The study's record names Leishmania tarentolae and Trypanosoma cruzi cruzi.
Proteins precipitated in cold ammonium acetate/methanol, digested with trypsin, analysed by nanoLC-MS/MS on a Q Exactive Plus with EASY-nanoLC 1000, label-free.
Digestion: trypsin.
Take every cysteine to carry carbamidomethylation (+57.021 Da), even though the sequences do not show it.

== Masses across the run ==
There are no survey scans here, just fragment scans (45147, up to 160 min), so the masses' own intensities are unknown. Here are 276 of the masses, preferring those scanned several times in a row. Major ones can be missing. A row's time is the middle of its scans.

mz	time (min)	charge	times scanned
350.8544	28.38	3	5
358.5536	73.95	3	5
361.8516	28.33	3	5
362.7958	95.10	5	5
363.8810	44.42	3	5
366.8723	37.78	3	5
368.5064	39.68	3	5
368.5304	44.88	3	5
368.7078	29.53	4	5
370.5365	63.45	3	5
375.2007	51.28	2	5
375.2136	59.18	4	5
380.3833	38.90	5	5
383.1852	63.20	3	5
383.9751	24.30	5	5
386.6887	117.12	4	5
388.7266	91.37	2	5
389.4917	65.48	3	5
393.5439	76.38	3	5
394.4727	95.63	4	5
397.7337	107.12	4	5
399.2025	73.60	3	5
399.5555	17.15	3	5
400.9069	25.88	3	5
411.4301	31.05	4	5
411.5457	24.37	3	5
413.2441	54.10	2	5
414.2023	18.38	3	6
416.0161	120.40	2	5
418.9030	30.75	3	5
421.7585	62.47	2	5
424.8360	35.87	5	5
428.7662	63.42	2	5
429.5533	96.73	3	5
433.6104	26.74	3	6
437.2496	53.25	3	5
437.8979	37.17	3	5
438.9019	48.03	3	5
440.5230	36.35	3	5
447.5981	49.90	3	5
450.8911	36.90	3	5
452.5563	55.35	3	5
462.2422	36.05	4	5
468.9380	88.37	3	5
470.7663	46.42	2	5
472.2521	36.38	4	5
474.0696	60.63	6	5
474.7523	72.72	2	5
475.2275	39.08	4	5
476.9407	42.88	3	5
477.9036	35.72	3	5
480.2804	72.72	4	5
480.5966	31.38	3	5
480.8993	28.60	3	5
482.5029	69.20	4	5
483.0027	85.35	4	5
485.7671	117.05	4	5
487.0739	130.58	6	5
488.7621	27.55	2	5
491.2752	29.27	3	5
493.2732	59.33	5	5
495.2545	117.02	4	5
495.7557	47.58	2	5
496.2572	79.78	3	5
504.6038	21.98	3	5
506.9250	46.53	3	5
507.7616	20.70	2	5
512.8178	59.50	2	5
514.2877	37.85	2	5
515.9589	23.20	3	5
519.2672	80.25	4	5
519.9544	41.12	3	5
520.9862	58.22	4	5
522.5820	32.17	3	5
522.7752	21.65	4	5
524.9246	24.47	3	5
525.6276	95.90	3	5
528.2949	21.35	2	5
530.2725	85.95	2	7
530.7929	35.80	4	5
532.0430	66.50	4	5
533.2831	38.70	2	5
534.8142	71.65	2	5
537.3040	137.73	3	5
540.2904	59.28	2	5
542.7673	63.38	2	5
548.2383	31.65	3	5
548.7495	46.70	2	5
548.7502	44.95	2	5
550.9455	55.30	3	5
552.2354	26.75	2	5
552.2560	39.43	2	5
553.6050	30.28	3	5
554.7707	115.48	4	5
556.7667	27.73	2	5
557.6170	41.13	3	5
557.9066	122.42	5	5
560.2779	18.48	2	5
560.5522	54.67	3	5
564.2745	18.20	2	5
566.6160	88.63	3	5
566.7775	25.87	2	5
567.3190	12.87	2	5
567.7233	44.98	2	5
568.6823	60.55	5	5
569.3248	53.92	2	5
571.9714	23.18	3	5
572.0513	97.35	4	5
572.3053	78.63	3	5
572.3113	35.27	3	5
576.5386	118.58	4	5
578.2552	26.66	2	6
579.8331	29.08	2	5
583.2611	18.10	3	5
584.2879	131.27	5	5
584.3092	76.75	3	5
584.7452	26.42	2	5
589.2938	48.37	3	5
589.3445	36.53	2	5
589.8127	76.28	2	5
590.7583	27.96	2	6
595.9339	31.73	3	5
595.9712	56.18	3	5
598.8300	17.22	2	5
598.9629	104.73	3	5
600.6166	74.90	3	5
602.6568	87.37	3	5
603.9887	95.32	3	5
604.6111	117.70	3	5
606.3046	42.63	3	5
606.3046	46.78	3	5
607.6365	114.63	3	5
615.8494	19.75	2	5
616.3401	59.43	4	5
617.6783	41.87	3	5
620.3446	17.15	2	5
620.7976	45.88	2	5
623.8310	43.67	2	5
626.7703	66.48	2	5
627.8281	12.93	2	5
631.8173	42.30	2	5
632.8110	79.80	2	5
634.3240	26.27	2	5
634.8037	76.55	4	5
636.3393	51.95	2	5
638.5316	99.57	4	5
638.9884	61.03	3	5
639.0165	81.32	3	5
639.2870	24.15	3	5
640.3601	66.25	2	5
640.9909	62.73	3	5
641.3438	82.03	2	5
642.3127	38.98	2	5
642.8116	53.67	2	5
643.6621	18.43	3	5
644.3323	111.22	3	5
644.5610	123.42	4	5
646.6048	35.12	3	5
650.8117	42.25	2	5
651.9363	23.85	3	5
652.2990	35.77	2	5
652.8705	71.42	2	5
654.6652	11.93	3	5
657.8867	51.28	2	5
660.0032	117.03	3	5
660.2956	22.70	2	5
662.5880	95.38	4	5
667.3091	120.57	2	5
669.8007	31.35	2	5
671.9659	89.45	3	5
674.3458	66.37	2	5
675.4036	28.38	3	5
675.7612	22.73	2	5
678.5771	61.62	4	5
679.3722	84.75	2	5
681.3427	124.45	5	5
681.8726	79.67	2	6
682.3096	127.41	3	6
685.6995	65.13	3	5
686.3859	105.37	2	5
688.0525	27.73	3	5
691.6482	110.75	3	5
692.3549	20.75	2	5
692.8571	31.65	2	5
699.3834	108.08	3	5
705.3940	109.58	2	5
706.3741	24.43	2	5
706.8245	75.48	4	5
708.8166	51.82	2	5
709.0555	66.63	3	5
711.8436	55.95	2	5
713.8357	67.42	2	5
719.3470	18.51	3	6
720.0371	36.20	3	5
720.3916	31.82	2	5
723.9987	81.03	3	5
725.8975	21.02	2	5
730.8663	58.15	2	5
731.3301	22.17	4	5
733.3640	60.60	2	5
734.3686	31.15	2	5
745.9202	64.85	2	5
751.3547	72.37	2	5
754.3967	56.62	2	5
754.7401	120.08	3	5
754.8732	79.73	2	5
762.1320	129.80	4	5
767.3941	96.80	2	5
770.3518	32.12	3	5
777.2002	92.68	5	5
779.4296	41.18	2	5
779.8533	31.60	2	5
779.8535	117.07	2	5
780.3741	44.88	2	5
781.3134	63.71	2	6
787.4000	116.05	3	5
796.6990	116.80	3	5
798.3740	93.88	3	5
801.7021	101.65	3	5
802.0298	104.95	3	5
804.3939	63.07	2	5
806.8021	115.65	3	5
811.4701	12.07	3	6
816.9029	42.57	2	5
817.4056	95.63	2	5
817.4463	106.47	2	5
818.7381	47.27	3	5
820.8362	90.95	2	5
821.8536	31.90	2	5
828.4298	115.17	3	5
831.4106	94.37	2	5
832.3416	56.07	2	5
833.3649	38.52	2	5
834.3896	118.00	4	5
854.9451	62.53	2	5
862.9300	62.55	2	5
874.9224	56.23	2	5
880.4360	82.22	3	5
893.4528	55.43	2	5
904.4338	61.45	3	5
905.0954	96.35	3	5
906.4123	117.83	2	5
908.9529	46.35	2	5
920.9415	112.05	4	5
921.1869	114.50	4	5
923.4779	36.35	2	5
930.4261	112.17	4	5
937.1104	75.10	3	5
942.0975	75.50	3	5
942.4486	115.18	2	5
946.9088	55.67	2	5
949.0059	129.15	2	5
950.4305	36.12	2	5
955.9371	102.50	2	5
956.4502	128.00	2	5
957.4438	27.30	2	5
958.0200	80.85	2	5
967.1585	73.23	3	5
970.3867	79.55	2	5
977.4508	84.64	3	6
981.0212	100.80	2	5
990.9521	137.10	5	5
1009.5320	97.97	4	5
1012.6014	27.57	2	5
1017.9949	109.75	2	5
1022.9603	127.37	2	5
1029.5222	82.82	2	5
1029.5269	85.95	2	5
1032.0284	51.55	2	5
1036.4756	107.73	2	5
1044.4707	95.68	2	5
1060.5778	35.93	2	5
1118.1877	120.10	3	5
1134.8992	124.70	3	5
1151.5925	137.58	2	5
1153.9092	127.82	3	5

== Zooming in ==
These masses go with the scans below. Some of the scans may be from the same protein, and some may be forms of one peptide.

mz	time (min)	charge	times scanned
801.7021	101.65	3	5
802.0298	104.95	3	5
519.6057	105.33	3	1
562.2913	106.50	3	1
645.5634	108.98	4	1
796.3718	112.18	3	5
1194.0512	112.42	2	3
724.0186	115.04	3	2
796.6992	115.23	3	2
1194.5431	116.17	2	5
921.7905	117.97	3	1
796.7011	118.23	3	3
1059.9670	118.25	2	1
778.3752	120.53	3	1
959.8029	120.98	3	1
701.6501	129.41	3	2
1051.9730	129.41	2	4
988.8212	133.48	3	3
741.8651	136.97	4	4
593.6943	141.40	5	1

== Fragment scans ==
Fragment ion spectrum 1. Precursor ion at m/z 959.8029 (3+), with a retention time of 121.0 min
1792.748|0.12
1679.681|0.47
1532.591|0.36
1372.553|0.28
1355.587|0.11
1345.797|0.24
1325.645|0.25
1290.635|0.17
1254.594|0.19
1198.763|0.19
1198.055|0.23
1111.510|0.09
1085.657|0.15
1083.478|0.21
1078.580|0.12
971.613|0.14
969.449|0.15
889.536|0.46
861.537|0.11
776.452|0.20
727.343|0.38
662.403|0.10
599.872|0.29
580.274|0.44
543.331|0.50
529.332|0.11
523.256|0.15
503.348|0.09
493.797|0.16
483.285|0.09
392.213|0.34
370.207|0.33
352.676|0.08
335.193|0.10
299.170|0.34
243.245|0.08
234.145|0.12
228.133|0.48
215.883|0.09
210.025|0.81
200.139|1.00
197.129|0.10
Top hit: NIAAIHRIPVIFCCENNQFGMGTSK, probability 99%
Source protein: Pyruvate dehydrogenase E1 component subunit alpha (C3747_2g671, O96865, Trypanosoma cruzi)
Explained peaks: PV internal 197.129 | a2 200.139 | b2 228.133 | y2 234.145 | b3 299.170 | y3 335.193 | b4 370.207 | y4 392.213 | b5 483.285 | b9(2+) 493.797 | y5 523.256 | b10(2+) 543.331 | y6 580.274 | b11(2+) 599.872 | y7 727.343 | b7 776.452 | a8 861.537 | b8 889.536 | y9 969.449 | y10 1083.478 | b10 1085.657 | y20(2+) 1198.055 | y21(2+) 1254.594 | y23(2+) 1325.645 | b12 1345.797 | y12 1372.553 | y13 1532.591 | y14 1679.681 | y15 1792.748

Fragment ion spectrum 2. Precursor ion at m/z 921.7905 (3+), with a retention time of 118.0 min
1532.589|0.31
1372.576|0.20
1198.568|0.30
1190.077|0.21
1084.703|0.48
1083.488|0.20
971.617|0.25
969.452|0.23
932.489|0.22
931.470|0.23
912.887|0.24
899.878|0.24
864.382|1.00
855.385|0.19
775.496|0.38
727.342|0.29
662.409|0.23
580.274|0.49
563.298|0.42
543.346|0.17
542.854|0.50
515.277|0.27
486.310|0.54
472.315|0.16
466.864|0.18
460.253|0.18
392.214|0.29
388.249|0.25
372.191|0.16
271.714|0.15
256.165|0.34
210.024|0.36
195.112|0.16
Relative to scan 1, this peptide measures about 114.04 Da lighter. The peaks in common include that scan's y4, y6, y7, y9, y10 and y13. Shifted by that mass, divided by the ion's charge: scan 1's b4 to 256.165 (b3 here), b7 to 662.409 (b6 here), b8 to 775.496 (b7 here), b10 to 971.617 (b9 here), b10(2+) to 486.310 (b9(2+) here).
Top hit: IAAIHRIPVIFCCENNQFGMGTSK, probability 99%
Source protein: Pyruvate dehydrogenase E1 component subunit alpha (C3747_2g671, O96865, Trypanosoma cruzi)
Explained peaks: b3 256.165 | b7(2+) 388.249 | y4 392.214 | b9(2+) 486.310 | b10(2+) 542.854 | y6 580.274 | b6 662.409 | y7 727.342 | b7 775.496 | y9 969.452 | b9 971.617 | y10 1083.488 | b10 1084.703 | y13 1532.589

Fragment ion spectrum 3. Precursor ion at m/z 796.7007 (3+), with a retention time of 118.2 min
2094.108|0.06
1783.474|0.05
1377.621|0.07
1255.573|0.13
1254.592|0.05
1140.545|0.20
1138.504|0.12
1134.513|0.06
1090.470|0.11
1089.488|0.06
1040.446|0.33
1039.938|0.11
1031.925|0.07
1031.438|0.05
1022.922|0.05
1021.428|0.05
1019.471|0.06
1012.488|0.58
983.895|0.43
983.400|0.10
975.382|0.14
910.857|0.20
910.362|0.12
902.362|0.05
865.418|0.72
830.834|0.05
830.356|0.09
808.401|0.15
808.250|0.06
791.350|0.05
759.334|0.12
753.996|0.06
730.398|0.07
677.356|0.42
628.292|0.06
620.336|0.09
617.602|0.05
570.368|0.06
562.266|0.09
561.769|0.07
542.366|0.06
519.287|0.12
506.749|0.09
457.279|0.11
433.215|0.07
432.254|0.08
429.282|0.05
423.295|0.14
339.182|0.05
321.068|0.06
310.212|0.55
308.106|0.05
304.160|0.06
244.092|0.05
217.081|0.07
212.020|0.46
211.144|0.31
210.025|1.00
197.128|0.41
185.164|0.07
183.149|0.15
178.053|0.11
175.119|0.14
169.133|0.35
Top hit: IPVIFCCENN(+0.98)QFGMGTSKER, probability 95%
Source protein: Pyruvate dehydrogenase E1 component subunit alpha (C3747_2g671, O96865, Trypanosoma cruzi)
Explained peaks: PV-CO internal 169.133 | y1 175.119 | a2 183.149 | PV internal 197.128 | b2 211.144 | EN internal 244.092 | y2 304.160 | FC internal 308.106 | b3 310.212 | CC internal 321.068 | y6(2+) 339.182 | b4 423.295 | y3 432.254 | y8(2+) 433.215 | PVIF internal 457.279 | y9(2+) 506.749 | y4 519.287 | a5 542.366 | y10-H2O(2+) 561.769 | y10-NH3(2+) 562.266 | b5 570.368 | y5 620.336 | y11(2+) 628.292 | y6 677.356 | b6 730.398 | y7 808.401 | y8 865.418 | y16(2+) 983.400 | y9 1012.488 | b8 1019.471 | y17-NH3(2+) 1031.438 | y17(2+) 1039.938 | y18(2+) 1089.488 | y10 1140.545 | y11 1255.573

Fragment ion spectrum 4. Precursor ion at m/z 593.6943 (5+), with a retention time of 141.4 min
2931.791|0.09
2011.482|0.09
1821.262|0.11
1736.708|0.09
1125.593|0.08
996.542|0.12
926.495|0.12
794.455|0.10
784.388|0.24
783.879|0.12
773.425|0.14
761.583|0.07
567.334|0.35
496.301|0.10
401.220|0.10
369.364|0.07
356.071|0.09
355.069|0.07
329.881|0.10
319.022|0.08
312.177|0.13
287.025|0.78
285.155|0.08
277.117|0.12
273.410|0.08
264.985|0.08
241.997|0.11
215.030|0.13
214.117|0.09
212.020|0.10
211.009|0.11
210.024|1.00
Top hit: NVAVTFYGDGAANQGQVFEAMNIAAIHR, probability 90%
Source protein: Pyruvate dehydrogenase E1 component subunit alpha (C3747_2g671, O96865, Trypanosoma cruzi)
Explained peaks: b2 214.117 | b3 285.155 | y2 312.177 | y4 496.301 | y5 567.334 | y7 794.455 | y9 996.542 | y10 1125.593

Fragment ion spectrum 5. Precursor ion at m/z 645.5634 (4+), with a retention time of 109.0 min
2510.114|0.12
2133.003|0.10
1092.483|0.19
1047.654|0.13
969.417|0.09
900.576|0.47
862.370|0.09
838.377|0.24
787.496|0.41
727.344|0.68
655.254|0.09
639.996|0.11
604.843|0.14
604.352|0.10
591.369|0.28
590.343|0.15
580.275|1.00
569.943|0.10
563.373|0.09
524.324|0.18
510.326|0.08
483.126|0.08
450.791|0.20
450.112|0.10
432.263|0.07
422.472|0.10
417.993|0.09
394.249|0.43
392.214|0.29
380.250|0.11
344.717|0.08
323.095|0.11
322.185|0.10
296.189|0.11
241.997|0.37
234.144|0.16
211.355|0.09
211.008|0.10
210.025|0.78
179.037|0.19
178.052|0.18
Against scan 2, the neutral mass is about 184.13 Da lighter. Recurring here: that scan's y4, y6 and y7. Moved by the same mass, divided by the ion's charge: scan 2's b7 to 591.369 (b5 here), b7(2+) to 296.189 (b5(2+) here), b9 to 787.496 (b7 here), b9(2+) to 394.249 (b7(2+) here), b10 to 900.576 (b8 here).
Top hit: AIHRIPVIFCCENNQFGMGTSK, probability 99%
Source protein: Pyruvate dehydrogenase E1 component subunit alpha (C3747_2g671, O96865, Trypanosoma cruzi)
Explained peaks: y2 234.144 | b5(2+) 296.189 | b3 322.185 | b6(2+) 344.717 | y4 392.214 | b7(2+) 394.249 | CCE internal 450.112 | b8(2+) 450.791 | b9(2+) 524.324 | a5 563.373 | y6 580.275 | b5 591.369 | y7 727.344 | b7 787.496 | y8-NH3 838.377 | b8 900.576 | b9 1047.654

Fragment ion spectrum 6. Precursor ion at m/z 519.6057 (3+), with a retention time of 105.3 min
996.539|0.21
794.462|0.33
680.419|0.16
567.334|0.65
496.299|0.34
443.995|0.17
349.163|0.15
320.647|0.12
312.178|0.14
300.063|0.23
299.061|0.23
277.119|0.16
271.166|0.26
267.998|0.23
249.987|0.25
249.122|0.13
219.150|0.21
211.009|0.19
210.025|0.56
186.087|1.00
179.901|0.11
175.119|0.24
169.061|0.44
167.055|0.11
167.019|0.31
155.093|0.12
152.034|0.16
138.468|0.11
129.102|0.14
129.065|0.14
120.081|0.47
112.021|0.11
Compared with scan 4, the neutral mass is about 1407.64 Da lighter. The peaks in common include scan 4's y2, y4, y5, y7 and y9.
Top hit: GQVFEAMNIAAIHR, probability 99%
Source protein: Pyruvate dehydrogenase E1 component subunit alpha (C3747_2g671, O96865, Trypanosoma cruzi)
Explained peaks: imm(F) 120.081 | b2-NH3 169.061 | y1 175.119 | b2 186.087 | FE-CO internal 249.122 | FE internal 277.119 | y2 312.178 | y4 496.299 | y5 567.334 | y6 680.419 | y7 794.462 | y9 996.539

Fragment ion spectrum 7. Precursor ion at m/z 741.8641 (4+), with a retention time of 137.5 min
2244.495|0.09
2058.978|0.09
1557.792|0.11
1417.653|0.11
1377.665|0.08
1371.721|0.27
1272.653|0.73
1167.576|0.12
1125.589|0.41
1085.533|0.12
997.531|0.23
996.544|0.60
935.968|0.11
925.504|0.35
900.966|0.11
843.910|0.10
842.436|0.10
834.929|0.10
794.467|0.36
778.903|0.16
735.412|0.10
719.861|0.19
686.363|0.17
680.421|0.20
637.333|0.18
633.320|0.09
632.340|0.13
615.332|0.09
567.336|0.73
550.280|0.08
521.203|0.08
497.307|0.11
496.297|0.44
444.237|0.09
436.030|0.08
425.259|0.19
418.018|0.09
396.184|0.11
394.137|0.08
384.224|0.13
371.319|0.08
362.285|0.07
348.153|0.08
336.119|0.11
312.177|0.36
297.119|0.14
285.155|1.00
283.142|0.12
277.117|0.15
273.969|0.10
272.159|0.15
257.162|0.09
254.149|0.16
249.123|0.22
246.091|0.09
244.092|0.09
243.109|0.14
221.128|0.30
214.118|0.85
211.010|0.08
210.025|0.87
Same neutral mass as scan 4, at another charge, but 4 min earlier. The peaks in common include scan 4's b2, b3, y2, y4, y5, y7, y9 and y10.
Top hit: NVAVTFYGDGAANQGQVFEAMNIAAIHR, probability 99%
Source protein: Pyruvate dehydrogenase E1 component subunit alpha (C3747_2g671, O96865, Trypanosoma cruzi)
Explained peaks: b2 214.118 | TF-CO internal 221.128 | NQ internal 243.109 | DGA internal 244.092 | MN internal 246.091 | TF internal 249.123 | AVT-H2O internal 254.149 | a3 257.162 | AVT internal 272.159 | FE internal 277.117 | b3 285.155 | y2 312.177 | YGD internal 336.119 | FEA internal 348.153 | b4 384.224 | y3 425.259 | y4 496.297 | y5 567.336 | b6 632.340 | y6 680.421 | y12(2+) 686.363 | y14(2+) 778.903 | y7 794.467 | y8 925.504 | y9 996.544 | y21(2+) 1085.533 | y10 1125.589 | y11 1272.653 | y12 1371.721

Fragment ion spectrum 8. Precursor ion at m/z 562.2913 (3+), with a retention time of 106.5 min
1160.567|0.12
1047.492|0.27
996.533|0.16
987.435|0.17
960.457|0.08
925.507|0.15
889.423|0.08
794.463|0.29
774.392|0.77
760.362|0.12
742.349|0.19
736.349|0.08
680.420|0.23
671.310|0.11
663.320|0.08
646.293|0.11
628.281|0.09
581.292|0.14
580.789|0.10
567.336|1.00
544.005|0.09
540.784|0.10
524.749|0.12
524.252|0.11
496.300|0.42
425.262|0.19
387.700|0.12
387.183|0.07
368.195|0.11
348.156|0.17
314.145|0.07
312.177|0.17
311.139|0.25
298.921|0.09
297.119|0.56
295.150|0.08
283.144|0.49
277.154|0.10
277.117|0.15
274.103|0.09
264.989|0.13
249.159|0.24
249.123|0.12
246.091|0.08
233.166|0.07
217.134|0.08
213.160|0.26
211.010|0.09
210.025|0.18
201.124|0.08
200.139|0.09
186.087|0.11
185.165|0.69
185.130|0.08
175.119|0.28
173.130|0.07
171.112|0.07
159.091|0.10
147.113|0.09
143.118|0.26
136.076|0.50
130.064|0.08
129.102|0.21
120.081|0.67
Against scan 6, this peptide measures about 128.06 Da heavier. The peaks in common include scan 6's y1, y2, y4, y5, y6, y7 and y9. Shifted by that mass: scan 6's b2 to 314.145 (b3 here).
Top hit: QGQVFEAMNIAAIHR, probability 99%
Source protein: Pyruvate dehydrogenase E1 component subunit alpha (C3747_2g671, O96865, Trypanosoma cruzi)
Explained peaks: imm(F) 120.081 | y1 175.119 | b2 186.087 | y2-NH3 295.150 | b3-NH3 297.119 | y2 312.177 | b3 314.145 | FEA internal 348.156 | y3 425.262 | y4 496.300 | y5 567.336 | b6-H2O 671.310 | y6 680.420 | b7-H2O 742.349 | b7 760.362 | y7 794.463 | y8 925.507 | b9-H2O 987.435 | y9 996.533

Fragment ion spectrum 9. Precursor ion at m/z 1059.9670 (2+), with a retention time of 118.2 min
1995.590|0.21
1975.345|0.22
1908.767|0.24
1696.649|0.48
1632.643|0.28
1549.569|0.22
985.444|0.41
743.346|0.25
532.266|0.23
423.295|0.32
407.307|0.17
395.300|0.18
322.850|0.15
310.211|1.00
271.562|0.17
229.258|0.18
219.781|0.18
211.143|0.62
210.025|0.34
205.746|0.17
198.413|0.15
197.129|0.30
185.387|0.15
Compared with scan 3, this peptide measures about 269.16 Da lighter. The peaks in common include scan 3's b2, b3 and b4.
Top hit: IPVIFCCEN(+0.98)NQFGM(+15.99)GTSK, probability 80%; or IPVIFCCENN(+0.98)QFGM(+15.99)GTSK, probability 5%
The site of the modification is ambiguous.
Source protein: Pyruvate dehydrogenase E1 component subunit alpha (C3747_2g671, O96865, Trypanosoma cruzi)
Explained peaks, taking the likeliest candidate: PV internal 197.129 | b2 211.143 | b3 310.211 | a4 395.300 | b4 423.295 | y7 743.346 | y9 985.444 | y13 1549.569 | y14-CH4SO 1632.643 | y14 1696.649 | y16 1908.767

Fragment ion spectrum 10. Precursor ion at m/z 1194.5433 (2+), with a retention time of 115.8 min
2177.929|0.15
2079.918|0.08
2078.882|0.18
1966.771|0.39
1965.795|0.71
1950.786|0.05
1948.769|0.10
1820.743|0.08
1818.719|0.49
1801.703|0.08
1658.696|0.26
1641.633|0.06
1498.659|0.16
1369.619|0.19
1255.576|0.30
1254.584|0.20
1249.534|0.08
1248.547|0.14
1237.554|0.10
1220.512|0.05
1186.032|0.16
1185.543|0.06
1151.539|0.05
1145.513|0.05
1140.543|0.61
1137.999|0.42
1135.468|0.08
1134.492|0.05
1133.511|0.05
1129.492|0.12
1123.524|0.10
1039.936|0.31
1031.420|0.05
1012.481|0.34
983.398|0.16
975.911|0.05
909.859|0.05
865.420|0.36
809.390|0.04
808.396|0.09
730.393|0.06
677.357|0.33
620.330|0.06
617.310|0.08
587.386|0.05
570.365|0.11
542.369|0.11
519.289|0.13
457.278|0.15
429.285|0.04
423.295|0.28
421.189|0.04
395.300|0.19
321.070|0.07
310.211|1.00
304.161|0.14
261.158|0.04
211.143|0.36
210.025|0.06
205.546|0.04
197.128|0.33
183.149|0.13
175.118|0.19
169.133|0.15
The same neutral mass as scan 3, in a different charge state, but 2 min earlier. Recurring here: scan 3's y6, y7, y8, y9, y10, y11, y16(2+) and y17(2+).
Top hit: IPVIFCCENN(+0.98)QFGMGTSKER, probability 75%; or IPVIFCCEN(+0.98)NQFGMGTSKER, probability 20%
The site of the modification is ambiguous.
Source protein: Pyruvate dehydrogenase E1 component subunit alpha (C3747_2g671, O96865, Trypanosoma cruzi)
Explained peaks, taking the likeliest candidate: PV-CO internal 169.133 | y1 175.118 | a2 183.149 | PV internal 197.128 | b2 211.143 | IF internal 261.158 | y2 304.161 | b3 310.211 | CC internal 321.070 | a4 395.300 | IFC internal 421.189 | b4 423.295 | PVIF internal 457.278 | y4 519.289 | a5 542.369 | b5 570.365 | PVIFC internal 617.310 | y5 620.330 | y6 677.357 | b6 730.393 | y7 808.396 | y8 865.420 | y15(2+) 909.859 | y16(2+) 983.398 | y9 1012.481 | y17-NH3(2+) 1031.420 | y17(2+) 1039.936 | y10-NH3 1123.524 | y19-NH3(2+) 1129.492 | b9 1133.511 | y19(2+) 1137.999 | y10 1140.543 | parent-H2O(2+) 1185.543 | parent-NH3(2+) 1186.032 | y11-H2O 1237.554 | b10 1248.547 | y11 1255.576 | y12 1369.619 | y13 1498.659 | y14 1658.696 | y15-NH3 1801.703 | y15 1818.719 | y16-NH3 1948.769 | y16 1965.795 | y17 2078.882 | y18 2177.929

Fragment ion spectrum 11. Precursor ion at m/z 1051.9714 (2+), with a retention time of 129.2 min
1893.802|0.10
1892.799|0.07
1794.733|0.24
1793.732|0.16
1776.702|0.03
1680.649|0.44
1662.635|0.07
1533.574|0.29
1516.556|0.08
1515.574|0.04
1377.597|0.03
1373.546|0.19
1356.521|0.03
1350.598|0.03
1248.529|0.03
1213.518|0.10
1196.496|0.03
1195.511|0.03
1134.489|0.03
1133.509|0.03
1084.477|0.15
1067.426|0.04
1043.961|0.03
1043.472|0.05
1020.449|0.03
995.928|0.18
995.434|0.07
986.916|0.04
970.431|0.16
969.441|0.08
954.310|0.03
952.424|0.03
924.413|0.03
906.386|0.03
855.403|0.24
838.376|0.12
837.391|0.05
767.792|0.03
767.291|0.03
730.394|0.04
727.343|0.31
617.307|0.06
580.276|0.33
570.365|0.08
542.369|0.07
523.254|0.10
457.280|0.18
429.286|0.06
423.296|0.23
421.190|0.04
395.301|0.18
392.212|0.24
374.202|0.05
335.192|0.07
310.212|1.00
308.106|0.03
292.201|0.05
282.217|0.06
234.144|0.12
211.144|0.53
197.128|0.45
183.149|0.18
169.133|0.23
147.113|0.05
Against scan 3, the neutral mass is about 285.15 Da lighter. Recurring here: that scan's b2, b3, b4, b5 and b6. Shifted by that mass: scan 3's y5 to 335.192 (y3 here), y6 to 392.212 (y4 here), y7 to 523.254 (y5 here), y8 to 580.276 (y6 here), y9 to 727.343 (y7 here).
Top hit: IPVIFCCENN(+0.98)QFGMGTSK, probability 85%; or IPVIFCCEN(+0.98)NQFGMGTSK, probability 15%
The site of the modification is ambiguous.
Source protein: Pyruvate dehydrogenase E1 component subunit alpha (C3747_2g671, O96865, Trypanosoma cruzi)
Explained peaks, taking the likeliest candidate: y1 147.113 | PV-CO internal 169.133 | a2 183.149 | PV internal 197.128 | b2 211.144 | y2 234.144 | a3 282.217 | b3-H2O 292.201 | FC internal 308.106 | b3 310.212 | y3 335.192 | y4-H2O 374.202 | y4 392.212 | a4 395.301 | IFC internal 421.190 | b4 423.296 | PVIF internal 457.280 | y5 523.254 | a5 542.369 | b5 570.365 | y6 580.276 | PVIFC internal 617.307 | y7 727.343 | b6 730.394 | y13(2+) 767.291 | y13(2+)+i 767.792 | y8-H2O 837.391 | y8-NH3 838.376 | y8 855.403 | y9-H2O 952.424 | y9 970.431 | y17-NH3(2+) 986.916 | y17(2+) 995.434 | y10 1084.477 | b9 1133.509 | y11-H2O 1195.511 | y11-NH3 1196.496 | y11 1213.518 | b10 1248.529 | y12-NH3 1356.521 | y12 1373.546 | y13-H2O 1515.574 | y13-NH3 1516.556 | y13 1533.574 | y14-H2O 1662.635 | y14 1680.649 | y15-NH3 1776.702 | y15 1793.732 | y15+i 1794.733 | y16 1892.799 | y16+i 1893.802

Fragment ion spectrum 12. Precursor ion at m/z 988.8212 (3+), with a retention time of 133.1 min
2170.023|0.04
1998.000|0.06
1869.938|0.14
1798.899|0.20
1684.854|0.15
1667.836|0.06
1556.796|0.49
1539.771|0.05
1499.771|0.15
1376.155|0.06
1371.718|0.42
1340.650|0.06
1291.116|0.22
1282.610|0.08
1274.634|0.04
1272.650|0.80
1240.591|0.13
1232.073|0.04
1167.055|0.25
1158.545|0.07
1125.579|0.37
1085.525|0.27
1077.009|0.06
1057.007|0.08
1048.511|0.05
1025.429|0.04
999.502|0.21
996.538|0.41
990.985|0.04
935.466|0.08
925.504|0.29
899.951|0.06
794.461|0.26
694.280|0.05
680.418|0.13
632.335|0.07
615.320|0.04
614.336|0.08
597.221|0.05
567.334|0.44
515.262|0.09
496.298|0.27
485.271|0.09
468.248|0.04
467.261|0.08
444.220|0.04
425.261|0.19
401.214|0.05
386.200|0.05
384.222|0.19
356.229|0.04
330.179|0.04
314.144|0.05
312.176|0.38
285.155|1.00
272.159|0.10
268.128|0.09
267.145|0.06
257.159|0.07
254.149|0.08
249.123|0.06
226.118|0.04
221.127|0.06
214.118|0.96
The same neutral mass as scan 4, at another charge, but 8 min earlier. Recurring here: that scan's b2, b3, y2, y4, y5, y7, y9 and y10.
Top hit: NVAVTFYGDGAANQGQVFEAMNIAAIHR, probability 99%
Source protein: Pyruvate dehydrogenase E1 component subunit alpha (C3747_2g671, O96865, Trypanosoma cruzi)
Explained peaks: b2 214.118 | TF-CO internal 221.127 | TF internal 249.123 | AVT-H2O internal 254.149 | a3 257.159 | b3-H2O 267.145 | b3-NH3 268.128 | AVT internal 272.159 | b3 285.155 | y2 312.176 | ANQ internal 314.144 | a4 356.229 | b4 384.222 | y3 425.261 | b5-H2O 467.261 | b5-NH3 468.248 | b5 485.271 | y4 496.298 | y5 567.334 | b6 632.335 | y6 680.418 | y7 794.461 | y16(2+) 899.951 | y8 925.504 | y17(2+) 935.466 | y19-NH3(2+) 990.985 | y9 996.538 | y19(2+) 999.502 | y20(2+) 1057.007 | y21-NH3(2+) 1077.009 | y21(2+) 1085.525 | y10 1125.579 | y22-NH3(2+) 1158.545 | y22(2+) 1167.055 | y23-NH3(2+) 1232.073 | y23(2+) 1240.591 | y11 1272.650 | y24-NH3(2+) 1282.610 | y24(2+) 1291.116 | y25(2+) 1340.650 | y12 1371.718 | y26(2+) 1376.155 | y13 1499.771 | y14-NH3 1539.771 | y14 1556.796 | y15-NH3 1667.836 | y15 1684.854 | y16 1798.899 | y17 1869.938 | y19 1998.000 | y21 2170.023

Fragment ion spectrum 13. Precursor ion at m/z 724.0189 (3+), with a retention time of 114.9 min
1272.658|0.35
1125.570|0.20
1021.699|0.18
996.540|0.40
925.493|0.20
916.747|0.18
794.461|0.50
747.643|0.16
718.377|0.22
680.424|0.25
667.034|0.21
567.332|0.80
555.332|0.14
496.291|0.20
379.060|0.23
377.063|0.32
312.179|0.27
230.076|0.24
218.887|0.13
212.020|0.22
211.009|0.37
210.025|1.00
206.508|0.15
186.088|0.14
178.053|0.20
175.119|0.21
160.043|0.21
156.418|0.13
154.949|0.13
Compared with scan 8, this peptide measures about 485.18 Da heavier. The peaks in common include scan 8's y1, y2, y4, y5, y6, y7, y8 and y9.
Top hit: GDGAANQGQVFEAMNIAAIHR, probability 99%
Source protein: Pyruvate dehydrogenase E1 component subunit alpha (C3747_2g671, O96865, Trypanosoma cruzi)
Explained peaks: y1 175.119 | AN internal 186.088 | b3 230.076 | y2 312.179 | y4 496.291 | y5 567.332 | y6 680.424 | y7 794.461 | y8 925.493 | y9 996.540 | y10 1125.570 | y11 1272.658

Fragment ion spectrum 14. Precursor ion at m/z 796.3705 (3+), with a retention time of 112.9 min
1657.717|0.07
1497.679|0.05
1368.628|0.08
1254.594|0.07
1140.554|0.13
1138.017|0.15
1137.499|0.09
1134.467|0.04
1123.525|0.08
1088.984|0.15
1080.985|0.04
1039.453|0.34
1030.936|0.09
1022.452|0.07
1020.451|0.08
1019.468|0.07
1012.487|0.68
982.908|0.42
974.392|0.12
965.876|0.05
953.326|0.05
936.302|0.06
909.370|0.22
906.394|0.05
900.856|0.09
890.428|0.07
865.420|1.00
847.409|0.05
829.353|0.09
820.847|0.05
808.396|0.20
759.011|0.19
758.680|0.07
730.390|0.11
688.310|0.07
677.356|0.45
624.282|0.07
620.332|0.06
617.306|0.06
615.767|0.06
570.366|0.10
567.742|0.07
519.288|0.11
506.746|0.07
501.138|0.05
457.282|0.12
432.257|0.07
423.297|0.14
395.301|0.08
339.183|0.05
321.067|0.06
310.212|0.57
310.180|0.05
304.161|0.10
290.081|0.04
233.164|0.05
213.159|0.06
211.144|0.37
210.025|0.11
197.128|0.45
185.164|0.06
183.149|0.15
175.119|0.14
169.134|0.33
Relative to scan 3, the neutral mass is about 0.99 Da lighter. Shared peaks include scan 3's y5, y6, y6(2+), y7, y8, y9, y9(2+) and y10. Shifted by that mass, divided by the ion's charge: scan 3's y11 to 1254.594, y16(2+) to 982.908, y17(2+) to 1039.453, y18(2+) to 1088.984.
Top hit: IPVIFCCENNQFGMGTSKER, probability 99%
Source protein: Pyruvate dehydrogenase E1 component subunit alpha (C3747_2g671, O96865, Trypanosoma cruzi)
Explained peaks: PV-CO internal 169.134 | y1 175.119 | a2 183.149 | VI-CO internal 185.164 | PV internal 197.128 | b2 211.144 | VI internal 213.159 | CE internal 290.081 | y2 304.161 | b3 310.212 | CC internal 321.067 | y6(2+) 339.183 | a4 395.301 | b4 423.297 | y3 432.257 | PVIF internal 457.282 | y9(2+) 506.746 | y4 519.288 | b5 570.366 | y5 620.332 | y6 677.356 | b6 730.390 | y19(3+) 758.680 | y7 808.396 | y14-NH3(2+) 820.847 | y14(2+) 829.353 | y8-H2O 847.409 | y8 865.420 | b7 890.428 | y15-NH3(2+) 900.856 | y15(2+) 909.370 | y16-NH3(2+) 974.392 | y16(2+) 982.908 | y9 1012.487 | b8 1019.468 | y17-NH3(2+) 1030.936 | y17(2+) 1039.453 | y18(2+) 1088.984 | y10-NH3 1123.525 | y19(2+) 1137.499 | y10 1140.554 | y11 1254.594 | y12 1368.628 | y13 1497.679 | y14 1657.717

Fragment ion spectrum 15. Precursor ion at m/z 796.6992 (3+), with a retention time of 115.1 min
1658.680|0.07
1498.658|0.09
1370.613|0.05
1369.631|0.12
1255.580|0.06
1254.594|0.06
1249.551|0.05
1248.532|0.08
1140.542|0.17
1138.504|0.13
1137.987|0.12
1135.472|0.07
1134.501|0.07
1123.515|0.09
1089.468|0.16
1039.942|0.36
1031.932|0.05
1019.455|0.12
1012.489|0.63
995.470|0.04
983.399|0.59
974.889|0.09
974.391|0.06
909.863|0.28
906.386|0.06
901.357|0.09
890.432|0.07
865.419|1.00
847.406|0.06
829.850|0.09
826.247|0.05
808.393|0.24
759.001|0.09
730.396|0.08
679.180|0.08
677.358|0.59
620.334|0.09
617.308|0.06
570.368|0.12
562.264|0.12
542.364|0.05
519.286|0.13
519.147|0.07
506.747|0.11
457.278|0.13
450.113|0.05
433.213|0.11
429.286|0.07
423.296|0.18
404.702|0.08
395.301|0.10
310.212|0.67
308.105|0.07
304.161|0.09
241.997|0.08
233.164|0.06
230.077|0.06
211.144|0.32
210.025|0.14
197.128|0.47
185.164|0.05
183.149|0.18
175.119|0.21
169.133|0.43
Same precursor as scan 3, but 3 min earlier. A modification may sit on another residue here, which would move the fragments between the two sites. Shared peaks include that scan's y8, y8(2+), y9, y9(2+), y10, y16(2+), y17(2+) and y18(2+).
Top hit: IPVIFCCEN(+0.98)NQFGMGTSKER, probability 60%; or IPVIFCCENN(+0.98)QFGMGTSKER, probability 40%
The site of the modification is ambiguous.
Source protein: Pyruvate dehydrogenase E1 component subunit alpha (C3747_2g671, O96865, Trypanosoma cruzi)
Explained peaks, taking the likeliest candidate: PV-CO internal 169.133 | y1 175.119 | a2 183.149 | PV internal 197.128 | b2 211.144 | N(+0.98)N internal 230.077 | y2 304.161 | FC internal 308.105 | b3 310.212 | a4 395.301 | y7(2+) 404.702 | b4 423.296 | y8(2+) 433.213 | CCE internal 450.113 | PVIF internal 457.278 | y9(2+) 506.747 | CEN(+0.98)N internal 519.147 | y4 519.286 | y10-NH3(2+) 562.264 | b5 570.368 | PVIFC internal 617.308 | y5 620.334 | y6 677.358 | b6 730.396 | y19(3+) 759.001 | y7 808.393 | y14(2+) 829.850 | y8-H2O 847.406 | y8 865.419 | b7 890.432 | y15-NH3(2+) 901.357 | y15(2+) 909.863 | y16-H2O(2+) 974.391 | y16-NH3(2+) 974.889 | y16(2+) 983.399 | y9-NH3 995.470 | y9 1012.489 | b8 1019.455 | y17(2+) 1039.942 | y18(2+) 1089.468 | y10-NH3 1123.515 | b9 1134.501 | y19(2+) 1137.987 | y10 1140.542 | b10 1248.532 | y11 1254.594 | y12 1369.631 | y13 1498.658 | y14 1658.680

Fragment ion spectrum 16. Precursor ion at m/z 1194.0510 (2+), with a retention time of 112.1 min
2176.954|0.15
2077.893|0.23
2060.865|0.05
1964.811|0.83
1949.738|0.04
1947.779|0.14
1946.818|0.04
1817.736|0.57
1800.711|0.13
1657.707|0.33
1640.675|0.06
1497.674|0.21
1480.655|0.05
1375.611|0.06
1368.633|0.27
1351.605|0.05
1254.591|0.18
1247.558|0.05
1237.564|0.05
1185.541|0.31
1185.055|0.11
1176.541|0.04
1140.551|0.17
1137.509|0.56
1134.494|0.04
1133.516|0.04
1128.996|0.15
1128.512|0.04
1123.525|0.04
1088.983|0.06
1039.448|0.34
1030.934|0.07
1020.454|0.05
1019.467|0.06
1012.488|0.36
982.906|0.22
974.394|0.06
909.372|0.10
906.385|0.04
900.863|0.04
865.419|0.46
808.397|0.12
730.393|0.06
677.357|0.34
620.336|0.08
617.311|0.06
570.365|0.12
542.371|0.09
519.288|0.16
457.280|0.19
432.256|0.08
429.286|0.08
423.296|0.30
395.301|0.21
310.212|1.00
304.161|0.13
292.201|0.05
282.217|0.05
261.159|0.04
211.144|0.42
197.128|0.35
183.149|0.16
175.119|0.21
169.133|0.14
Same neutral mass as scan 14, in a different charge state. Recurring here: that scan's y12, y13, y14, y15(2+), y16(2+), y17(2+), y18(2+) and y19(2+).
Top hit: IPVIFCCENNQFGMGTSKER, probability 99%
Source protein: Pyruvate dehydrogenase E1 component subunit alpha (C3747_2g671, O96865, Trypanosoma cruzi)
Explained peaks: PV-CO internal 169.133 | y1 175.119 | a2 183.149 | PV internal 197.128 | b2 211.144 | IF internal 261.159 | a3 282.217 | b3-H2O 292.201 | y2 304.161 | b3 310.212 | a4 395.301 | b4 423.296 | y3 432.256 | PVIF internal 457.280 | y4 519.288 | a5 542.371 | b5 570.365 | PVIFC internal 617.311 | y5 620.336 | y6 677.357 | b6 730.393 | y7 808.397 | y8 865.419 | y15-NH3(2+) 900.863 | y15(2+) 909.372 | y16-NH3(2+) 974.394 | y16(2+) 982.906 | y9 1012.488 | b8 1019.467 | y17-NH3(2+) 1030.934 | y17(2+) 1039.448 | y18(2+) 1088.983 | y10-NH3 1123.525 | y19-H2O(2+) 1128.512 | y19-NH3(2+) 1128.996 | b9 1133.516 | y19(2+) 1137.509 | y10 1140.551 | parent-H2O(2+) 1185.055 | parent-NH3(2+) 1185.541 | y11-NH3 1237.564 | b10 1247.558 | y11 1254.591 | y12-NH3 1351.605 | y12 1368.633 | b11 1375.611 | y13-NH3 1480.655 | y13 1497.674 | y14-NH3 1640.675 | y14 1657.707 | y15-NH3 1800.711 | y15 1817.736 | y16-NH3 1947.779 | y16 1964.811 | y17-NH3 2060.865 | y17 2077.893 | y18 2176.954

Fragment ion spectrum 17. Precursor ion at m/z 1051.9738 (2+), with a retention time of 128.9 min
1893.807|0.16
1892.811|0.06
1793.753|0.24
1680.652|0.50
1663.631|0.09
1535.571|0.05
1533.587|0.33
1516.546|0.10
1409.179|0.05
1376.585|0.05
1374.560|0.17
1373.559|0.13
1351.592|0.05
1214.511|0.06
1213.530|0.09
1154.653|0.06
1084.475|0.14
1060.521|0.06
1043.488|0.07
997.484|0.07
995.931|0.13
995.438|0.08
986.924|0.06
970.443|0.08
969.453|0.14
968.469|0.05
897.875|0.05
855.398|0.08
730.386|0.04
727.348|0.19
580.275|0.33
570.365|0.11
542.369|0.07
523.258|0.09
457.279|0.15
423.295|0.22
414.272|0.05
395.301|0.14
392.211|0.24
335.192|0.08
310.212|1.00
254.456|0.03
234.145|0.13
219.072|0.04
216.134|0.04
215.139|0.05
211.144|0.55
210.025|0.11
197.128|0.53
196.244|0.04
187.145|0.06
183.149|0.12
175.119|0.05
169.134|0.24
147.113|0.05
The same precursor as scan 11 and at about the same time. A modification may sit on another residue here, which would move the fragments between the two sites. Shared peaks include that scan's y10, y11, y12, y13, y14, y15, y16 and y17(2+).
Top hit: IPVIFCCEN(+0.98)NQFGMGTSK, probability 75%; or IPVIFCCENN(+0.98)QFGMGTSK, probability 25%
The site of the modification is ambiguous.
Source protein: Pyruvate dehydrogenase E1 component subunit alpha (C3747_2g671, O96865, Trypanosoma cruzi)
Explained peaks, taking the likeliest candidate: y1 147.113 | PV-CO internal 169.134 | a2 183.149 | PV internal 197.128 | b2 211.144 | y2-H2O 216.134 | y2 234.145 | b3 310.212 | y3 335.192 | y4 392.211 | a4 395.301 | b4 423.295 | PVIF internal 457.279 | y5 523.258 | a5 542.369 | b5 570.365 | y6 580.275 | y7 727.348 | b6 730.386 | y8 855.398 | y9 969.453 | y17-NH3(2+) 986.924 | y17(2+) 995.438 | y17(2+)+i 995.931 | y10 1084.475 | y11 1213.530 | y12 1373.559 | y12+i 1374.560 | b11 1376.585 | y13-NH3 1516.546 | y13 1533.587 | y14-NH3 1663.631 | y14 1680.652 | y15 1793.753 | y16 1892.811

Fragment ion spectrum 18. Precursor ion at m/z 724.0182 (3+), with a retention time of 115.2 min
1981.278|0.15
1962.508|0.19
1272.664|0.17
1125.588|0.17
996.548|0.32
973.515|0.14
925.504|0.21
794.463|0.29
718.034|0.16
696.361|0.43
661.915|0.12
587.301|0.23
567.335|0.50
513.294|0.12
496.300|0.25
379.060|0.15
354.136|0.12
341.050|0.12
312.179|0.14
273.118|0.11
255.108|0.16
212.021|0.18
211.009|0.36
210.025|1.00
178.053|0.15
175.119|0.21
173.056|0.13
Same precursor as scan 13 and at about the same time. The peaks in common include that scan's y2, y4, y5, y7, y8, y9, y10 and y11.
Top hit: GDGAANQGQVFEAMNIAAIHR, probability 99%
Source protein: Pyruvate dehydrogenase E1 component subunit alpha (C3747_2g671, O96865, Trypanosoma cruzi)
Explained peaks: b2 173.056 | y1 175.119 | y2 312.179 | b5-H2O 354.136 | y4 496.300 | y5 567.335 | y7 794.463 | y8 925.504 | y9 996.548 | y10 1125.588 | y11 1272.664

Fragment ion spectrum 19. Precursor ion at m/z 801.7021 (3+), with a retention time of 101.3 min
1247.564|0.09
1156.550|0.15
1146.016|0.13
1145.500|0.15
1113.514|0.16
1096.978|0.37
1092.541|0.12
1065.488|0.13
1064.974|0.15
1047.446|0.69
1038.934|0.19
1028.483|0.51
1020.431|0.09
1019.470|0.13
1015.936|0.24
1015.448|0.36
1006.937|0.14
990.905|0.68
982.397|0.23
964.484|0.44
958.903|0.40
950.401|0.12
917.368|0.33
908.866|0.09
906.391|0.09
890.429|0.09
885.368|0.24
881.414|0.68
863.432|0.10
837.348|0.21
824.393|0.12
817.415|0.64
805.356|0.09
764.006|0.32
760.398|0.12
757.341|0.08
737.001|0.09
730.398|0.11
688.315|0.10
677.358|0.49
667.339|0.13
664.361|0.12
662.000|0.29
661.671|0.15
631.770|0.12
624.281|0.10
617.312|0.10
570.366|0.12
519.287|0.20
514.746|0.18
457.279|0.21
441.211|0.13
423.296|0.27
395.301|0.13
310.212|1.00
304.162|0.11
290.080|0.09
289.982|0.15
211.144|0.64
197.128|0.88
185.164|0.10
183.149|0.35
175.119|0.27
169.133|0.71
Compared with scan 14, the neutral mass is about 15.99 Da heavier. The peaks in common include scan 14's b5, b6, b7, b8, y1, y2, y4 and y6. Shifted by that mass, divided by the ion's charge: scan 14's y7 to 824.393, y8 to 881.414, y9 to 1028.483, y9(2+) to 514.746, y10 to 1156.550.
Top hit: IPVIFCCENNQFGM(+15.99)GTSKER, probability 99%
Source protein: Pyruvate dehydrogenase E1 component subunit alpha (C3747_2g671, O96865, Trypanosoma cruzi)
Explained peaks: PV-CO internal 169.133 | y1 175.119 | a2 183.149 | PV internal 197.128 | b2 211.144 | CE internal 290.080 | y2 304.162 | b3 310.212 | a4 395.301 | b4 423.296 | y8(2+) 441.211 | PVIF internal 457.279 | y9(2+) 514.746 | y4 519.287 | b5 570.366 | PVIFC internal 617.312 | y6 677.358 | b6 730.398 | y13(2+) 757.341 | y7-CH4SO 760.398 | y19(3+) 764.006 | y14-CH4SO(2+) 805.356 | y8-CH4SO 817.415 | y7 824.393 | y14(2+) 837.348 | y8 881.414 | y15-CH4SO(2+) 885.368 | b7 890.429 | y15-NH3(2+) 908.866 | y15(2+) 917.368 | y16-CH4SO(2+) 958.903 | y9-CH4SO 964.484 | y16-NH3(2+) 982.397 | y16(2+) 990.905 | y17-CH4SO(2+) 1015.448 | b8 1019.470 | y9 1028.483 | y17-NH3(2+) 1038.934 | y17(2+) 1047.446 | y10-CH4SO 1092.541 | y18(2+) 1096.978 | y19-CH4SO(2+) 1113.514 | y19(2+) 1145.500 | y10 1156.550 | b10 1247.564

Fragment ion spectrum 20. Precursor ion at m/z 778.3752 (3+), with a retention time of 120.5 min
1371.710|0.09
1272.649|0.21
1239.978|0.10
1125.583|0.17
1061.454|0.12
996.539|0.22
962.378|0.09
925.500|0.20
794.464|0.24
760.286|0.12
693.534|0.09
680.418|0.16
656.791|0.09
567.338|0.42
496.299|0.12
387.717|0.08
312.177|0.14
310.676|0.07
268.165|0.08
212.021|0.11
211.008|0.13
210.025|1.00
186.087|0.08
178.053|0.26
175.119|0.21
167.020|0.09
Relative to scan 13, the neutral mass is about 163.07 Da heavier. Recurring here: scan 13's y4, y5, y6, y7, y8, y9, y10 and y11.
Top hit: YGDGAANQGQVFEAMNIAAIHR, probability 99%
Source protein: Pyruvate dehydrogenase E1 component subunit alpha (C3747_2g671, O96865, Trypanosoma cruzi)
Explained peaks: y1 175.119 | AN internal 186.087 | y2 312.177 | y4 496.299 | y5 567.338 | y6 680.418 | b8-NH3 760.286 | y7 794.464 | y8 925.500 | y9 996.539 | b11 1061.454 | y10 1125.583 | y11 1272.649 | y12 1371.710

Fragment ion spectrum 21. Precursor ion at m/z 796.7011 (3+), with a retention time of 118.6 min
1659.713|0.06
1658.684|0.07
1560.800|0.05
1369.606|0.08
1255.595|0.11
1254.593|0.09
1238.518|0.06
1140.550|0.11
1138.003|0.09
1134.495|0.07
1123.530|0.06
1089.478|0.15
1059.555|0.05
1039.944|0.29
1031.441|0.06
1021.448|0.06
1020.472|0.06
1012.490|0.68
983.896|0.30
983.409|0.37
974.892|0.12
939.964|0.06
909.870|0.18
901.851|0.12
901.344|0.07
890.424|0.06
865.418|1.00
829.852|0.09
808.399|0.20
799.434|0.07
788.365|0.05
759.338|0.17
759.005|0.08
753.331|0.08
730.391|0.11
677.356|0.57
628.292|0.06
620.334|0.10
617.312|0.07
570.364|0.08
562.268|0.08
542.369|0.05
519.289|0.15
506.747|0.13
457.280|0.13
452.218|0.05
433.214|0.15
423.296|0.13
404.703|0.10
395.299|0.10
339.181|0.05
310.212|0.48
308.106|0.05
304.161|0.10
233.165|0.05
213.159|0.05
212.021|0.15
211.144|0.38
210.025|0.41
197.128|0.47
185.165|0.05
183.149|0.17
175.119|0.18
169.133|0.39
Same precursor as scan 3 and at about the same time. A modification may sit on another residue here, which would move the fragments between the two sites. Recurring here: scan 3's y8, y8(2+), y9, y9(2+), y10, y16(2+), y17(2+) and y18(2+).
Top hit: IPVIFCCEN(+0.98)NQFGMGTSKER, probability 70%; or IPVIFCCENN(+0.98)QFGMGTSKER, probability 30%
The site of the modification is ambiguous.
Source protein: Pyruvate dehydrogenase E1 component subunit alpha (C3747_2g671, O96865, Trypanosoma cruzi)
Explained peaks, taking the likeliest candidate: PV-CO internal 169.133 | y1 175.119 | a2 183.149 | VI-CO internal 185.165 | PV internal 197.128 | b2 211.144 | VI internal 213.159 | y2 304.161 | FC internal 308.106 | b3 310.212 | y6(2+) 339.181 | a4 395.299 | y7(2+) 404.703 | b4 423.296 | y8(2+) 433.214 | PVIF internal 457.280 | y9(2+) 506.747 | y4 519.289 | a5 542.369 | y10-NH3(2+) 562.268 | b5 570.364 | PVIFC internal 617.312 | y5 620.334 | y6 677.356 | b6 730.391 | y19(3+) 759.005 | y19(3+)+i 759.338 | y7 808.399 | y14(2+) 829.852 | y8 865.418 | b7 890.424 | y15-NH3(2+) 901.344 | y15-NH3(2+)+i 901.851 | y15(2+) 909.870 | y16-NH3(2+) 974.892 | y16(2+) 983.409 | y9 1012.490 | y17-NH3(2+) 1031.441 | y17(2+) 1039.944 | y18(2+) 1089.478 | y10-NH3 1123.530 | b9 1134.495 | y19(2+) 1138.003 | y10 1140.550 | y11 1254.593 | y11+i 1255.595 | y12 1369.606 | y14 1658.684

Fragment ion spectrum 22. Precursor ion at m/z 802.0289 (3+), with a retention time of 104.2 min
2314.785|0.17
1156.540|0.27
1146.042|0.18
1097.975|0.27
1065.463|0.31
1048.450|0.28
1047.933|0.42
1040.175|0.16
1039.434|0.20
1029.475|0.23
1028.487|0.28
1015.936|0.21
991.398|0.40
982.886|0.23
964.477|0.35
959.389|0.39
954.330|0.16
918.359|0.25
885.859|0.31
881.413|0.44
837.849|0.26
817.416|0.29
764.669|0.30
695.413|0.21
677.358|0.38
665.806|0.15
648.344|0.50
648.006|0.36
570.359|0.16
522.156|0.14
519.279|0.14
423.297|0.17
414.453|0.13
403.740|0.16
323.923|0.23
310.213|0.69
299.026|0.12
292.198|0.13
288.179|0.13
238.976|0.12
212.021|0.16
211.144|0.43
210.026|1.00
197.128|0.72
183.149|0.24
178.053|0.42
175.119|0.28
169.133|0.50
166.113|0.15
Compared with scan 19, this peptide measures about 0.98 Da heavier. Shared peaks include scan 19's b3, b4, b5, y1, y6, y8, y9 and y10. Moved by the same mass, divided by the ion's charge: scan 19's y14(2+) to 837.849, y16(2+) to 991.398, y17(2+) to 1047.933.
Top hit: IPVIFCCENN(+0.98)QFGM(+15.99)GTSKER, probability 60%; or IPVIFCCEN(+0.98)NQFGM(+15.99)GTSKER, probability 35%
The site of the modification is ambiguous.
Source protein: Pyruvate dehydrogenase E1 component subunit alpha (C3747_2g671, O96865, Trypanosoma cruzi)
Explained peaks, taking the likeliest candidate: y1 175.119 | a2 183.149 | b2 211.144 | b3-H2O 292.198 | b3 310.213 | b4 423.297 | b5 570.359 | y6 677.358 | y8-CH4SO 817.416 | y14(2+) 837.849 | y8 881.413 | y16-NH3(2+) 982.886 | y16(2+) 991.398 | y17-CH4SO(2+) 1015.936 | y9 1028.487 | y17-NH3(2+) 1039.434 | y17(2+) 1047.933 | y10 1156.540

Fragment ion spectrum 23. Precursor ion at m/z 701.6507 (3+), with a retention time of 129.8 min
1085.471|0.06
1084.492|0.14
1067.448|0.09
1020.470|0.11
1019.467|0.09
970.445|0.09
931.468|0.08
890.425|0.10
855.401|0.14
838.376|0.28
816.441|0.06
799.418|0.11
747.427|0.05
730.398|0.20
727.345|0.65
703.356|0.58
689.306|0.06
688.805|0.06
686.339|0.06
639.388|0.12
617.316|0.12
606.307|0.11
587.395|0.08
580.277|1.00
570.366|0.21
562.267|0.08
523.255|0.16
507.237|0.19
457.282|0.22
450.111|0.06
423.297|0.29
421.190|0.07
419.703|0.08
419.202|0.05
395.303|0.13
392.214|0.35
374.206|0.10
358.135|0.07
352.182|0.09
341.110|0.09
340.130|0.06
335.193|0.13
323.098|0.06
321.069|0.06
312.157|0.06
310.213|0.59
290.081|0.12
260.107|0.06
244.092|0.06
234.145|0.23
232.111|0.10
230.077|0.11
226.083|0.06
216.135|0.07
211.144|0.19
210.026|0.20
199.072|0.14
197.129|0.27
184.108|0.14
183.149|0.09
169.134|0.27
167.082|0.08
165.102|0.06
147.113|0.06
The same neutral mass as scan 11, in a different charge state. The peaks in common include scan 11's y1, y2, y3, y4, y5, y6, y7 and y8.
Top hit: IPVIFCCENN(+0.98)QFGMGTSK, probability 75%; or IPVIFCCEN(+0.98)NQFGMGTSK, probability 25%
The site of the modification is ambiguous.
Source protein: Pyruvate dehydrogenase E1 component subunit alpha (C3747_2g671, O96865, Trypanosoma cruzi)
Explained peaks, taking the likeliest candidate: y1 147.113 | PV-CO internal 169.134 | a2 183.149 | PV internal 197.129 | b2 211.144 | y2-H2O 216.135 | EN-H2O internal 226.083 | NN(+0.98) internal 230.077 | y2 234.145 | EN internal 244.092 | CE internal 290.081 | b3 310.213 | CC internal 321.069 | y3 335.193 | NN(+0.98)Q internal 358.135 | y4-H2O 374.206 | y4 392.214 | a4 395.303 | y8-H2O(2+) 419.202 | IFC internal 421.190 | b4 423.297 | CCE internal 450.111 | PVIF internal 457.282 | y5 523.255 | y6-H2O 562.267 | b5 570.366 | y6 580.277 | PVIFC internal 617.316 | y7 727.345 | b6 730.398 | y8-NH3 838.376 | y8 855.401 | b7 890.425 | b8 1019.467 | b8+i 1020.470 | y10-NH3 1067.448

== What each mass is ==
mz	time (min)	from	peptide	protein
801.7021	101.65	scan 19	IPVIFCCENNQFGM(+15.99)GTSKER	Pyruvate dehydrogenase E1 component subunit alpha (O96865)
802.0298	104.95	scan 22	IPVIFCCENN(+0.98)QFGM(+15.99)GTSKER (site uncertain)	Pyruvate dehydrogenase E1 component subunit alpha (O96865)
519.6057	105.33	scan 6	GQVFEAMNIAAIHR	Pyruvate dehydrogenase E1 component subunit alpha (O96865)
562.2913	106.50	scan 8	QGQVFEAMNIAAIHR	Pyruvate dehydrogenase E1 component subunit alpha (O96865)
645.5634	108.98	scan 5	AIHRIPVIFCCENNQFGMGTSK	Pyruvate dehydrogenase E1 component subunit alpha (O96865)
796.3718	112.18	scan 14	IPVIFCCENNQFGMGTSKER	Pyruvate dehydrogenase E1 component subunit alpha (O96865)
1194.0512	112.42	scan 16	IPVIFCCENNQFGMGTSKER	Pyruvate dehydrogenase E1 component subunit alpha (O96865)
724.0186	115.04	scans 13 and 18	GDGAANQGQVFEAMNIAAIHR	Pyruvate dehydrogenase E1 component subunit alpha (O96865)
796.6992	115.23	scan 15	IPVIFCCEN(+0.98)NQFGMGTSKER (site uncertain)	Pyruvate dehydrogenase E1 component subunit alpha (O96865)
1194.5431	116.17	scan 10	IPVIFCCENN(+0.98)QFGMGTSKER (site uncertain)	Pyruvate dehydrogenase E1 component subunit alpha (O96865)
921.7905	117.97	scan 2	IAAIHRIPVIFCCENNQFGMGTSK	Pyruvate dehydrogenase E1 component subunit alpha (O96865)
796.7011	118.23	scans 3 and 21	IPVIFCCENN(+0.98)QFGMGTSKER	Pyruvate dehydrogenase E1 component subunit alpha (O96865)
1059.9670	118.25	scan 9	IPVIFCCEN(+0.98)NQFGM(+15.99)GTSK (site uncertain)	Pyruvate dehydrogenase E1 component subunit alpha (O96865)
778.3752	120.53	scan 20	YGDGAANQGQVFEAMNIAAIHR	Pyruvate dehydrogenase E1 component subunit alpha (O96865)
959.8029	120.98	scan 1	NIAAIHRIPVIFCCENNQFGMGTSK	Pyruvate dehydrogenase E1 component subunit alpha (O96865)
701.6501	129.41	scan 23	IPVIFCCENN(+0.98)QFGMGTSK (site uncertain)	Pyruvate dehydrogenase E1 component subunit alpha (O96865)
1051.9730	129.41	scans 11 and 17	IPVIFCCENN(+0.98)QFGMGTSK (site uncertain)	Pyruvate dehydrogenase E1 component subunit alpha (O96865)
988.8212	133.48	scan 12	NVAVTFYGDGAANQGQVFEAMNIAAIHR	Pyruvate dehydrogenase E1 component subunit alpha (O96865)
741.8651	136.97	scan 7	NVAVTFYGDGAANQGQVFEAMNIAAIHR	Pyruvate dehydrogenase E1 component subunit alpha (O96865)
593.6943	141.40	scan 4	NVAVTFYGDGAANQGQVFEAMNIAAIHR	Pyruvate dehydrogenase E1 component subunit alpha (O96865)

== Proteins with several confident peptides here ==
- Scans 1, 2, 3, 4, 5, 6, 7, 8, 9, 10, 11, 12, 13, 14, 15, 16, 17, 18, 19, 20, 21, 22 and 23: 10 peptides of Pyruvate dehydrogenase E1 component subunit alpha (C3747_2g671, O96865, Trypanosoma cruzi). These scans cover residues 179-226 of its 378 residues.